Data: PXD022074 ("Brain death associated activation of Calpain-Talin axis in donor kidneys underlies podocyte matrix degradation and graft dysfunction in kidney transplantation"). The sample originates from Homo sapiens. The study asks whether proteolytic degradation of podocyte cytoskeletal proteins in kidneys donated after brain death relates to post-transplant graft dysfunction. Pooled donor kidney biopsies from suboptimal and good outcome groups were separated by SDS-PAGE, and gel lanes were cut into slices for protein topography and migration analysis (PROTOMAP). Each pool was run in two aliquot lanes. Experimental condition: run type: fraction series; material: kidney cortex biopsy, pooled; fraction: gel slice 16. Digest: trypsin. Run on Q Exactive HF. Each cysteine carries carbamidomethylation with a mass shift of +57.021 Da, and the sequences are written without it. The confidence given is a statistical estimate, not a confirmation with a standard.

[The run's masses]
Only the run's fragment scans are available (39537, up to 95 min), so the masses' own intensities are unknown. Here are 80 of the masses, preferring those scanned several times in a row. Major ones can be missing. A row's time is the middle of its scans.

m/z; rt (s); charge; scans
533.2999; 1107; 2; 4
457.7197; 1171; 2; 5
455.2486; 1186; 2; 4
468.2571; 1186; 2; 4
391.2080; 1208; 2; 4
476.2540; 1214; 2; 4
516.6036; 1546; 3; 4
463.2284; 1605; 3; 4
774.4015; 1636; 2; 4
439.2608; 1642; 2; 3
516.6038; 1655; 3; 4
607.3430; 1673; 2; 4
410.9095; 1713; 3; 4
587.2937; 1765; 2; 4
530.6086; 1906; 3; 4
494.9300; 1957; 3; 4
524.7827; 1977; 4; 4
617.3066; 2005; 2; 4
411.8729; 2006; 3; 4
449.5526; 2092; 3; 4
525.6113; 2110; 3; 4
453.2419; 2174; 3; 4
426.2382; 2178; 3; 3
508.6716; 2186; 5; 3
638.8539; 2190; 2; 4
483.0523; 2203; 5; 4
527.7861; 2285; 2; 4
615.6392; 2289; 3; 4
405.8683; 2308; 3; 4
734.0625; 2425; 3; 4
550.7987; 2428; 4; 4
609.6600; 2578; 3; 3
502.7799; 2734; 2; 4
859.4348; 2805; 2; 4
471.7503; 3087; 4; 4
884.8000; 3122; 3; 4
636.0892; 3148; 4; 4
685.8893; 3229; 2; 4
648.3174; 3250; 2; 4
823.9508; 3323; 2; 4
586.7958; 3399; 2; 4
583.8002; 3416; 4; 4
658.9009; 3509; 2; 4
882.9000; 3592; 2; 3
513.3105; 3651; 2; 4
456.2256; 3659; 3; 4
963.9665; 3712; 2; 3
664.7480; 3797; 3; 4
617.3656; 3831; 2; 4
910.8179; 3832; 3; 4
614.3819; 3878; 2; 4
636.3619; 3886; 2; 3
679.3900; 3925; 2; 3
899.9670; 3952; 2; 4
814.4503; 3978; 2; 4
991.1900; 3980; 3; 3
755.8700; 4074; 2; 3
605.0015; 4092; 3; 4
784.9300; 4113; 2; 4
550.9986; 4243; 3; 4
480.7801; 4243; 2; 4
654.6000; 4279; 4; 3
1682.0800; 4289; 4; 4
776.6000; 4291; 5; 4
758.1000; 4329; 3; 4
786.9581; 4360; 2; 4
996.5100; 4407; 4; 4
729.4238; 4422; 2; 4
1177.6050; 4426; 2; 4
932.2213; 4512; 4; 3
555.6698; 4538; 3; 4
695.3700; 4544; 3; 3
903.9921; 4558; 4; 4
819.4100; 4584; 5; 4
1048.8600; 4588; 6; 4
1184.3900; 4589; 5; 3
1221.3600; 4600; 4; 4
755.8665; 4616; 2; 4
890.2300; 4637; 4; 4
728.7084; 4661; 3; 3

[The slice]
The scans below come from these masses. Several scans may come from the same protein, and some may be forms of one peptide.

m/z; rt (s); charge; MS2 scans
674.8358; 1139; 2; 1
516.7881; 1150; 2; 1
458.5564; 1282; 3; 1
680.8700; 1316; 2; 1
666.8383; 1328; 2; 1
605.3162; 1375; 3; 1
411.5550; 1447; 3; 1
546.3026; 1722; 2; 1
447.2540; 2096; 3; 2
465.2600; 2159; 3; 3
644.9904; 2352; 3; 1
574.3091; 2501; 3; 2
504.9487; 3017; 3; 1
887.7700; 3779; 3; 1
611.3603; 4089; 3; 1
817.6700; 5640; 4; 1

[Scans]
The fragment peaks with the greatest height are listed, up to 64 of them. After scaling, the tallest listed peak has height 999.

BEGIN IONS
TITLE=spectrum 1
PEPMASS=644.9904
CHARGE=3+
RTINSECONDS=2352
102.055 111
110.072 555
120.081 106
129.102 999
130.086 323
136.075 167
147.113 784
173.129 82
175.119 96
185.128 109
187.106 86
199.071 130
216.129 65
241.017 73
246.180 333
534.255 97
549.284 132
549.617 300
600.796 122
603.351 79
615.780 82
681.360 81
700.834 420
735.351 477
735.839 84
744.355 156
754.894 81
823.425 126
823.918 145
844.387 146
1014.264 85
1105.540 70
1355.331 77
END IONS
Annotated peaks: y1 (147.113), y2 (246.180), y13(2+) (681.360), y14(2+) (754.894), y15(2+) (823.425), y15(3+) (549.284), b10(2+) (534.255), b11(2+) (615.780), b13(2+) (700.834), b14(2+) (744.355), b16(2+) (844.387), y1-H2O (129.102), y1-NH3 (130.086), b2-H2O (199.071), b14-H2O(2+) (735.351), b14-NH3(2+) (735.839), a1 (102.055), Imm-H (110.072), Imm-F (120.081), Imm-Y (136.075)
Best candidate: [+42.0106]-SSAHFNRGPAYGLSAEVK (prob. 99%)
From: Calponin-1 (CNN1, P51911)

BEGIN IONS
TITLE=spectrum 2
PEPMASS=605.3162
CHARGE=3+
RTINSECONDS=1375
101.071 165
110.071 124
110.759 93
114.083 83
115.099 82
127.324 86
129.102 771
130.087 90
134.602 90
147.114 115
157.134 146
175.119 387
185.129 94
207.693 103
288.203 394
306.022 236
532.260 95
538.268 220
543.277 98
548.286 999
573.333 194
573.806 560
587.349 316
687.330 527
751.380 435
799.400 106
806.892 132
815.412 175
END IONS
Annotated peaks: y1 (175.119), y2 (288.203), y8(2+) (548.286), y10(2+) (687.330), y11(2+) (751.380), y12(2+) (815.412), b2 (185.129), y12-NH3(2+) (806.892), a2 (157.134), Imm-Q (101.071), Imm-H (110.071)
Best candidate: LAQKYDHQREQELR (prob. 90%)
From: Calponin-1 (CNN1, P51911)

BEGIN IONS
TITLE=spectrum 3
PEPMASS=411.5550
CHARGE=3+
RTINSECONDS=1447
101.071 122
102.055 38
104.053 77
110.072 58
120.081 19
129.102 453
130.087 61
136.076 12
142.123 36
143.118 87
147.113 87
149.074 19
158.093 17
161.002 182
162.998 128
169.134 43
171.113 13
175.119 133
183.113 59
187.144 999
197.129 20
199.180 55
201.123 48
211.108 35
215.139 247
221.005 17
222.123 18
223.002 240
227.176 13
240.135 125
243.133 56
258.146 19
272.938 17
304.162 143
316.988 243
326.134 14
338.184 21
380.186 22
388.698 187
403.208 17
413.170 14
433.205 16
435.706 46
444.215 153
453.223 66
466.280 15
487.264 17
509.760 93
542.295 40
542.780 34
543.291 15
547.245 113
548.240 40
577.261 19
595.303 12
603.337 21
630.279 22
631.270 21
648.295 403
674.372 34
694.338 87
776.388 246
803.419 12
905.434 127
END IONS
Annotated peaks: y1 (175.119), y2 (304.162), y3 (433.205), y4 (547.245), y5 (648.295), y6 (776.388), y6(2+) (388.698), y7 (905.434), y7(2+) (453.223), y8(2+) (509.760), b2 (215.139), y1-NH3 (158.093), y5-H2O (630.279), y5-NH3 (631.270), y6-NH3(2+) (380.186), y7-H2O(2+) (444.215), b2-H2O (197.129), a2 (187.144), internal LI-CO (199.180), internal LI (227.176), internal EK-H2O (240.135), internal IE (243.133), internal EK (258.146), Imm-E (102.055)
Best candidate: TLIEKTNEER (prob. 99%)
From: Clusterin (CLU, P10909)
Another precursor seems to contribute: MQGLEAHKYR [z=3] - y2 (338.184), y3 (466.280), y4 (603.337), y5 (674.372), y6 (803.419)

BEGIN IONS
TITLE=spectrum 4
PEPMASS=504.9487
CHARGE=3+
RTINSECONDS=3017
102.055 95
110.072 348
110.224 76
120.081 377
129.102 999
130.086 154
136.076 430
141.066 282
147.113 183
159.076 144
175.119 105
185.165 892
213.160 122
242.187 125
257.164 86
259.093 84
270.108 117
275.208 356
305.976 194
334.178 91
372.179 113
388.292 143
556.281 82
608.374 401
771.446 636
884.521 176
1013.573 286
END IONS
Annotated peaks: y1 (147.113), y2 (275.208), y3 (388.292), y5 (608.374), y6 (771.446), y7 (884.521), y8 (1013.573), b2 (213.160), y1-H2O (129.102), y1-NH3 (130.086), a2 (185.165), a3 (242.187), internal GT-H2O (141.066), internal GT (159.076), internal EE (259.093), internal LYG (334.178), internal EEL (372.179), Imm-E (102.055), Imm-Y (136.076)
Best candidate: VLGTEELYGYLKK (prob. 99%)
From: Casein kinase II subunit alpha' (CSNK2A2, P19784)

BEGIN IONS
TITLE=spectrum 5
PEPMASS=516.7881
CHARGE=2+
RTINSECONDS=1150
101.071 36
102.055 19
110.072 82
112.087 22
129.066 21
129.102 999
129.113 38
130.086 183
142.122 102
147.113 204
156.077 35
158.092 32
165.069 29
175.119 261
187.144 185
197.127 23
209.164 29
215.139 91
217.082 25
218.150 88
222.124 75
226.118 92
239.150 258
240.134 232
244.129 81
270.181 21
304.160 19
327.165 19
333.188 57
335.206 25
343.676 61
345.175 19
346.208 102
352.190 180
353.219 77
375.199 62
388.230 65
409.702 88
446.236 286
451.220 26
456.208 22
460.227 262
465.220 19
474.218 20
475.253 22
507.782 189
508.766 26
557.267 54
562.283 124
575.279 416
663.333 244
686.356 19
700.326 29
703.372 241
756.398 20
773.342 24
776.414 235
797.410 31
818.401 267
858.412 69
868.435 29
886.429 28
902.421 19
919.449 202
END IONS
Annotated peaks: y1 (147.113), y2 (218.150), y4 (346.208), y5 (475.253), y6 (562.283), y7 (663.333), y8 (776.414), y1-H2O (129.102), y1-NH3 (130.086), b2-H2O (239.150), b2-NH3 (240.134), b3-NH3 (353.219), b8-H2O (797.410), a1 (101.071), precursor-H2O(2+) (507.782), Imm-E (102.055)
Best candidate: QKLTSEGAAK (prob. 99%)
From: Centromere protein V (CENPV, Q7Z7K6)
Another precursor seems to contribute: ITDKEAAER [z=2] - y1 (175.119), b2 (215.139), y2 (304.160), y3 (375.199), y4 (446.236), y5 (575.279), y6 (703.372), y7 (818.401), y8 (919.449)

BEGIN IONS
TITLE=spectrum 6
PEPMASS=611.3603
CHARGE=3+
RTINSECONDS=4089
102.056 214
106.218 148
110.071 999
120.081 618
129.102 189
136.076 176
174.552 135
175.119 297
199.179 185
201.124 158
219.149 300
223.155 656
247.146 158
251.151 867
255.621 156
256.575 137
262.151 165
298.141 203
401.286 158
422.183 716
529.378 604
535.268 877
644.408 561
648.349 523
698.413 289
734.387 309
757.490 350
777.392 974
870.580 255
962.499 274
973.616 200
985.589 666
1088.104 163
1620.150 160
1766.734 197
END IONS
Annotated peaks: y1 (175.119), y3 (401.286), y4 (529.378), y5 (644.408), y6 (757.490), y7 (870.580), y8 (985.589), y12(2+) (698.413), b2 (251.151), b7 (734.387), b9 (962.499), a2 (223.155), internal PEA (298.141), Imm-E (102.056), Imm-H (110.071)
Best candidate: HLVSPEALDLLDKLLR (prob. 99%)
From: Casein kinase II subunit alpha' (CSNK2A2, P19784)

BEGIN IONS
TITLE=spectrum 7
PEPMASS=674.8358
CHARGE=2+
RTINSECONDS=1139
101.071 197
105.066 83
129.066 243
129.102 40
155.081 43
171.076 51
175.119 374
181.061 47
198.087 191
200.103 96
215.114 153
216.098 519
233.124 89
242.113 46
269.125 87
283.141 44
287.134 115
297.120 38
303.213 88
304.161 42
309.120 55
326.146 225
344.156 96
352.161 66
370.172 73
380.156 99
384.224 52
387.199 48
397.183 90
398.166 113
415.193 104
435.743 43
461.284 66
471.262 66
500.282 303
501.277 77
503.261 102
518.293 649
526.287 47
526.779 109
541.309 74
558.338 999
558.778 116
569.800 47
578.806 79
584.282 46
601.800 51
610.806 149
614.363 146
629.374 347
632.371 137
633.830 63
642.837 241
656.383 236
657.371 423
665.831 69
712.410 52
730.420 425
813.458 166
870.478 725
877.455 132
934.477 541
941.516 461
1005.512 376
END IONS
Annotated peaks: y1 (175.119), y2 (303.213), y4 (461.284), y5 (558.338), y6 (629.374), y7 (730.420), y8 (877.455), y9 (934.477), y10 (1005.512), y10(2+) (503.261), y12(2+) (610.806), b2 (129.066), b3 (216.098), b4 (344.156), b5 (415.193), y5-NH3 (541.309), y7-H2O (712.410), y8-CH4SO (813.458), y9-CH4SO (870.478), y10-CH4SO (941.516), y10-CH4SO(2+) (471.262), y11-NH3(2+) (558.778), y12-CH4SO(2+) (578.806), y12-H2O(2+) (601.800), b3-H2O (198.087), b4-H2O (326.146), b5-H2O (397.183), b5-NH3 (398.166), a2 (101.071), a5 (387.199), precursor-CH4SO(2+) (642.837), precursor-H2O(2+) (665.831), internal PG (155.081), internal QA (200.103), internal ASQ-H2O (269.125), internal ASQ (287.134), internal PGTK (384.224)
Best candidate: GASQAGM[+15.9949]TAPGTKR (prob. 99%)
From: Calponin-1 (CNN1, P51911)

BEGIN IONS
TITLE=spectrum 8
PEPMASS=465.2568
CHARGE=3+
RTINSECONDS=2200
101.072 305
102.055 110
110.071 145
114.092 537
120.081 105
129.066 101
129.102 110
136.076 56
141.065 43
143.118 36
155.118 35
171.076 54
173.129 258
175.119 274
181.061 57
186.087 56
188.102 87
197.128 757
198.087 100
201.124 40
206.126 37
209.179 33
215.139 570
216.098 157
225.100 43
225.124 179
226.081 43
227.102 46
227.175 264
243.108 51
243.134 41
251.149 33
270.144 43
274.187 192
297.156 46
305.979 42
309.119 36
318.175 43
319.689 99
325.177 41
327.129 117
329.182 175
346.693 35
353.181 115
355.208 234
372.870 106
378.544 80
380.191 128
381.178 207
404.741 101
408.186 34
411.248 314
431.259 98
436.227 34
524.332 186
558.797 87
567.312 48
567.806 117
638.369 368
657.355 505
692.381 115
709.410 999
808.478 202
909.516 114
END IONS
Annotated peaks: y1 (175.119), y2 (274.187), y3 (411.248), y3(2+) (206.126), y4 (524.332), y5 (638.369), y5(2+) (319.689), y6 (709.410), y6(2+) (355.208), y7 (808.478), y7(2+) (404.741), y8 (909.516), b2 (243.134), y6-NH3 (692.381), y6-NH3(2+) (346.693), y10-H2O(2+) (567.312), y10-NH3(2+) (567.806), b2-H2O (225.124), b3-H2O (353.181), a1 (102.055), a2 (215.139), internal TV-CO (173.129), internal AN (186.087), internal NT-CO (188.102), internal NT-H2O (198.087), internal TV (201.124), internal NT (216.098), internal QN (243.108), internal LH (251.149), internal ANLH (436.227), Imm-Q (101.072), Imm-H (110.071)
Best candidate: ELQNTVANLHVR (prob. 99%)
From: Secretory carrier-associated membrane protein 2 (SCAMP2, O15127)

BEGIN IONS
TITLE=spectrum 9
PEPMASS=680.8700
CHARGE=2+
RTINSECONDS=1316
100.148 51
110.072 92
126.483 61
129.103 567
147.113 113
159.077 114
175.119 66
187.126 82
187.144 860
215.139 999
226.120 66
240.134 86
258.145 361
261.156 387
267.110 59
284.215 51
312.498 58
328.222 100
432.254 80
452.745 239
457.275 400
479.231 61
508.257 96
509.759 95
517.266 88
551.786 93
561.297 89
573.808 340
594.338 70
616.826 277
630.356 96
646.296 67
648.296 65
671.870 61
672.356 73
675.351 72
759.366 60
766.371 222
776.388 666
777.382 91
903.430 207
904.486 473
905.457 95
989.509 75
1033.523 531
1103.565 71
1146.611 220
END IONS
Relative to scan 3, this peptide measures about 128.08 Da heavier. Recurring here: that scan's b2. Moved by the same mass, divided by the ion's charge: that scan's y2 to 432.254 (y3 here), y3 to 561.297 (y4 here), y5 to 776.388 (y6 here), y6 to 904.486 (y7 here), y6(2+) to 452.745 (y7(2+) here).
Annotated peaks: y1 (147.113), y3 (432.254), y4 (561.297), y5 (675.351), y6 (776.388), y7 (904.486), y7(2+) (452.745), y8 (1033.523), y8(2+) (517.266), y9 (1146.611), y9(2+) (573.808), y10(2+) (630.356), b2 (215.139), b3 (328.222), y1-H2O (129.103), y6-NH3 (759.366), y8-H2O(2+) (508.257), a2 (187.144), precursor-H2O(2+) (671.870), precursor-NH3(2+) (672.356), internal EK-H2O (240.134), internal EK (258.145)
Best candidate: TLIEKTNEERK (prob. 90%)
From: Clusterin (CLU, P10909)

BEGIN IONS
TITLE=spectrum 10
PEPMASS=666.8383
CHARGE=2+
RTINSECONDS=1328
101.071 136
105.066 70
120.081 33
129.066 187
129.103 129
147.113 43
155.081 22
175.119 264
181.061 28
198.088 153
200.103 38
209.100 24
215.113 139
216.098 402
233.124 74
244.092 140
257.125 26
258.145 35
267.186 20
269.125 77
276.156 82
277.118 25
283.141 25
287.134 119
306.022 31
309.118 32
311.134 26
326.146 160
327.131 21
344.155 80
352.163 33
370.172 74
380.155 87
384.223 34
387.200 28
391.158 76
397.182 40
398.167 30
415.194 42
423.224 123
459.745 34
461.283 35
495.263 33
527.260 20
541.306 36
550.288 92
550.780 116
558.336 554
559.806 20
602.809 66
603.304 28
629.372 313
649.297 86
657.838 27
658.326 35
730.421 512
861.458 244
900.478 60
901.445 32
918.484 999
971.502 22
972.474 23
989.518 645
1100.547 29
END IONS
Relative to scan 7, this peptide measures about 15.99 Da lighter. Recurring here: scan 7's b3, b4, b5, y1, y4, y5, y6 and y7. Shifted by that mass, divided by the ion's charge: scan 7's y8 to 861.458, y9 to 918.484, y10 to 989.518, y10(2+) to 495.263, y12(2+) to 602.809.
Annotated peaks: y1 (175.119), y4 (461.283), y5 (558.336), y6 (629.372), y7 (730.421), y8 (861.458), y9 (918.484), y9(2+) (459.745), y10 (989.518), y10(2+) (495.263), y12(2+) (602.809), b2 (129.066), b3 (216.098), b4 (344.155), b5 (415.194), y5-NH3 (541.306), y9-H2O (900.478), y10-H2O (971.502), y11-NH3 (1100.547), y11-H2O(2+) (550.288), y11-NH3(2+) (550.780), b3-H2O (198.088), b4-H2O (326.146), b4-NH3 (327.131), b5-H2O (397.182), b5-NH3 (398.167), a2 (101.071), a5 (387.200), precursor-H2O(2+) (657.838), precursor-NH3(2+) (658.326), internal PG (155.081), internal QA (200.103), internal QAG (257.125), internal ASQ-H2O (269.125), internal ASQ (287.134), internal PGTK (384.223)
Best candidate: GASQAGMTAPGTKR (prob. 99%)
From: Calponin-1 (CNN1, P51911)

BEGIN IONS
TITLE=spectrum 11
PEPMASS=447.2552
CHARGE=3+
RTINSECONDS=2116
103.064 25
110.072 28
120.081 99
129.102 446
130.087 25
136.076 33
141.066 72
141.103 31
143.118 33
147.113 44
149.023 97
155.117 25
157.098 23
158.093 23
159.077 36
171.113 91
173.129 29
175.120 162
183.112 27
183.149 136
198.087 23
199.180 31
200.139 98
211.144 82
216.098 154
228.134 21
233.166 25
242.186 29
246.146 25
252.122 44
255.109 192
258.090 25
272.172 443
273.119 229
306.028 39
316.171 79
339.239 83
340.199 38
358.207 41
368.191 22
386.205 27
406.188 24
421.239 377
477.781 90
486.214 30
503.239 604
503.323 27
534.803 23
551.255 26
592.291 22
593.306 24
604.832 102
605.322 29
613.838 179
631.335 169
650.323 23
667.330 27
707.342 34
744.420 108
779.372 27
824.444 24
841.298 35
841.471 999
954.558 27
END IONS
Annotated peaks: y1 (175.120), y3 (406.188), y4 (503.239), y4(2+) (252.122), y5 (631.335), y5(2+) (316.171), y6 (744.420), y7 (841.471), y7(2+) (421.239), y8 (954.558), y8(2+) (477.781), y9(2+) (534.803), y11(2+) (613.838), b2 (171.113), b4 (386.205), y1-NH3 (158.093), y4-NH3 (486.214), y7-NH3 (824.444), y11-H2O(2+) (604.832), y11-NH3(2+) (605.322), b4-H2O (368.191), a2 (143.118), a4 (358.207), internal GT-H2O (141.066), internal GT (159.077), internal LP-CO (183.149), internal TN-H2O (198.087), internal NL-CO (200.139), internal LP (211.144), internal TN (216.098), internal NL (228.134), internal LK (242.186), internal GTN-H2O (255.109), internal PC (258.090), internal GTN (273.119), internal PLK (339.239)
Best candidate: IGTNLPLKPCAR (prob. 99%)
From: Mitochondrial fission regulator 1-like (MTFR1L, Q9H019)

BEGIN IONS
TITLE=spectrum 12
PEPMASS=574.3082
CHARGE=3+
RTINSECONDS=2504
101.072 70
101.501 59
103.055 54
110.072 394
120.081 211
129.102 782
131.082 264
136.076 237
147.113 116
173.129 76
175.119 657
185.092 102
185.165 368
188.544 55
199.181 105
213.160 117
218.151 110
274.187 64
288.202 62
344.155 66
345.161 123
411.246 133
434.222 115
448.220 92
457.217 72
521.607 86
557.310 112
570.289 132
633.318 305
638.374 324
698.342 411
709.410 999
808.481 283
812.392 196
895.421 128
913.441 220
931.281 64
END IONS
Compared with scan 8, this peptide measures about 327.15 Da heavier. The peaks in common include scan 8's y1, y2, y3, y5, y6 and y7. Shifted by that mass: that scan's b2 to 570.289 (b4 here).
Annotated peaks: y1 (175.119), y2 (274.187), y3 (411.246), y5 (638.374), y6 (709.410), y7 (808.481), b4 (570.289), b5 (698.342), b6 (812.392), b7 (913.441), b7-H2O (895.421), b7-H2O(2+) (448.220), internal QNT (344.155), Imm-Q (101.072), Imm-H (110.072)
Best candidate: [+42.0106]-ERELQNTVANLHVR (prob. 75%); else none of these (prob. 25%)
From: Secretory carrier-associated membrane protein 2 (SCAMP2, O15127), if the peptide is right

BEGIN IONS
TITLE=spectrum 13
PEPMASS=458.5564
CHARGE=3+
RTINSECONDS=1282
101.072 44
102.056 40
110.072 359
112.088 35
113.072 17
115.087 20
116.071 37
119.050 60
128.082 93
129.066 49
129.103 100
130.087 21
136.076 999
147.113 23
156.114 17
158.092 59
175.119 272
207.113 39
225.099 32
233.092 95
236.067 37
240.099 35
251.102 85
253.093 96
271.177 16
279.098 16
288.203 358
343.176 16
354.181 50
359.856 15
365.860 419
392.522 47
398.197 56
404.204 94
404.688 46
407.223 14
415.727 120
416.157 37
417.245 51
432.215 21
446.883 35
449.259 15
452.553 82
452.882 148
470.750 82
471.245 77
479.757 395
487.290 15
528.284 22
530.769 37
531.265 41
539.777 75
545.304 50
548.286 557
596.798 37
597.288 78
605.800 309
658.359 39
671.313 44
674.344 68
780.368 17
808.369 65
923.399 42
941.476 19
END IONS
Compared with scan 2, the neutral mass is about 440.28 Da lighter. Shared peaks include that scan's y1, y2 and y8(2+).
Annotated peaks: y1 (175.119), y2 (288.203), y3 (417.245), y4 (545.304), y5 (674.344), y6(2+) (415.727), y7(2+) (479.757), y8(2+) (548.286), y8(3+) (365.860), y9(2+) (605.800), y9(3+) (404.204), b2 (279.098), b3 (416.157), y1-NH3 (158.092), y2-NH3 (271.177), y7-NH3 (941.476), y7-H2O(2+) (470.750), y7-NH3(2+) (471.245), y8-NH3(2+) (539.777), y9-H2O(2+) (596.798), y9-NH3(2+) (597.288), a2 (251.102), precursor-H2O(3+) (452.553), precursor-NH3(3+) (452.882), internal DH-CO (225.099), internal DH (253.093), Imm-Q (101.072), Imm-E (102.056), Imm-H (110.072), Imm-R-NH3 (112.088), Imm-Y (136.076)
Best candidate: YDHQREQELR (prob. 99%)
From: Calponin-1 (CNN1, P51911)

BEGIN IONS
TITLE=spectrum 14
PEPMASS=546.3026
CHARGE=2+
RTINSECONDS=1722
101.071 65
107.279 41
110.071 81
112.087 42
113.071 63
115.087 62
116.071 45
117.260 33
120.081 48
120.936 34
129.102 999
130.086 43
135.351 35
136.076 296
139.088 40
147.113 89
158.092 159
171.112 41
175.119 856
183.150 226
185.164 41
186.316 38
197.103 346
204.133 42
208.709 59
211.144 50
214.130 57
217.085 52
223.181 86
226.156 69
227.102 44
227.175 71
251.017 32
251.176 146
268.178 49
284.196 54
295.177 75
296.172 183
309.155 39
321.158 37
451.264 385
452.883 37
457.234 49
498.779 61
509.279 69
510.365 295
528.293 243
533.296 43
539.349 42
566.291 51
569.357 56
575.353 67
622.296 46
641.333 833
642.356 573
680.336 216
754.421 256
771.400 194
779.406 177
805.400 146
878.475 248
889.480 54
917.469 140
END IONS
Annotated peaks: y1 (175.119), y3 (451.264), y4 (566.291), y5 (680.336), y6 (779.406), y7 (878.475), b2 (214.130), b6 (641.333), b7 (754.421), y1-NH3 (158.092), y2-NH3 (321.158), b2-NH3 (197.103), b3-NH3 (296.172), b5-NH3 (509.279), Imm-R-NH3 (112.087), Imm-Y (136.076)
Best candidate: GRVVNDLYR (prob. 99%)
From: Protein LRATD2 (LRATD2, Q96KN1)

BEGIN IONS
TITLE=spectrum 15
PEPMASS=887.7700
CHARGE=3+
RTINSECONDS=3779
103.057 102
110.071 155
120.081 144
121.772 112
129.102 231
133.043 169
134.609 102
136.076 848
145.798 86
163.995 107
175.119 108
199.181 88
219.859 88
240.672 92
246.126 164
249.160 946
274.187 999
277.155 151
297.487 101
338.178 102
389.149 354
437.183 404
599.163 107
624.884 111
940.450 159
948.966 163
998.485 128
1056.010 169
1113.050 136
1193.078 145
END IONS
Annotated peaks: y1 (175.119), y2 (274.187), y16(2+) (948.966), y17(2+) (998.485), y18(2+) (1056.010), b2 (277.155), b3 (437.183), y16-NH3(2+) (940.450), a2 (249.160), internal CLD (389.149), Imm-H (110.071), Imm-F (120.081), Imm-C(cam) (133.043), Imm-Y (136.076)
Best candidate: YICLDVANGYSEHFVEFVKDVR at M+1 (prob. 90%)
From: GMP reductase 2 (GMPR2, Q9P2T1)

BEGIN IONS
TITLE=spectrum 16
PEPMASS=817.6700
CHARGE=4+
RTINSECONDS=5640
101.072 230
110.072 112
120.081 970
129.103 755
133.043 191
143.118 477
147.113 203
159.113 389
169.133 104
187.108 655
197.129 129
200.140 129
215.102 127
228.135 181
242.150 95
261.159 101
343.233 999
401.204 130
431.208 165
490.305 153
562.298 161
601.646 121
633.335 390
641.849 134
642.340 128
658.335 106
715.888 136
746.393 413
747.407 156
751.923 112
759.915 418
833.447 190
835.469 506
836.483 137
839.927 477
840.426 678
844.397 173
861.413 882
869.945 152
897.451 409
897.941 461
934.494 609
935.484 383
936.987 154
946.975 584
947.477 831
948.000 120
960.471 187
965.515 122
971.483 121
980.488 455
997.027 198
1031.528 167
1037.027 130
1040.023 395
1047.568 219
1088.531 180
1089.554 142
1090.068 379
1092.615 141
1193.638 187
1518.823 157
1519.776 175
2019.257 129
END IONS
Annotated peaks: nothing assigned
Best candidate: not identified

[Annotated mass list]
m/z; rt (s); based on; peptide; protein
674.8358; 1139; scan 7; GASQAGM[+15.9949]TAPGTKR; CNN1
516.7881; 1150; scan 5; QKLTSEGAAK; CENPV
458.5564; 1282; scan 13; YDHQREQELR; CNN1
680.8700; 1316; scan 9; TLIEKTNEERK; CLU
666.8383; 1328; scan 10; GASQAGMTAPGTKR; CNN1
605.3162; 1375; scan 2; LAQKYDHQREQELR; CNN1
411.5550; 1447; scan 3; TLIEKTNEER; CLU
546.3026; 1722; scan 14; GRVVNDLYR; LRATD2
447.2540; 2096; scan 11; IGTNLPLKPCAR; MTFR1L
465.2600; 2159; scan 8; ELQNTVANLHVR; SCAMP2
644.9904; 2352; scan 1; [+42.0106]-SSAHFNRGPAYGLSAEVK; CNN1
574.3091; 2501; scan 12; [+42.0106]-ERELQNTVANLHVR (uncertain); SCAMP2, if the peptide is right
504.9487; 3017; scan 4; VLGTEELYGYLKK; CSNK2A2
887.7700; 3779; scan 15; YICLDVANGYSEHFVEFVKDVR at M+1; GMPR2
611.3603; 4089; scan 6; HLVSPEALDLLDKLLR; CSNK2A2
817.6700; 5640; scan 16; unlabelled; -

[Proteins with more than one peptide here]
- Scans 1, 2, 7, 10 and 13: 4 peptides of Calponin-1 (CNN1, P51911). These scans cover residues 2-19, 22-35 and 213-226 of its 297 residues.
- Scans 3 and 9: 2 peptides of Clusterin (CLU, P10909). These scans cover residues 58-68 of its 449 residues.
- Scans 4 and 6: 2 peptides of Casein kinase II subunit alpha' (CSNK2A2, P19784). These scans cover residues 249-261 and 292-307 of its 350 residues.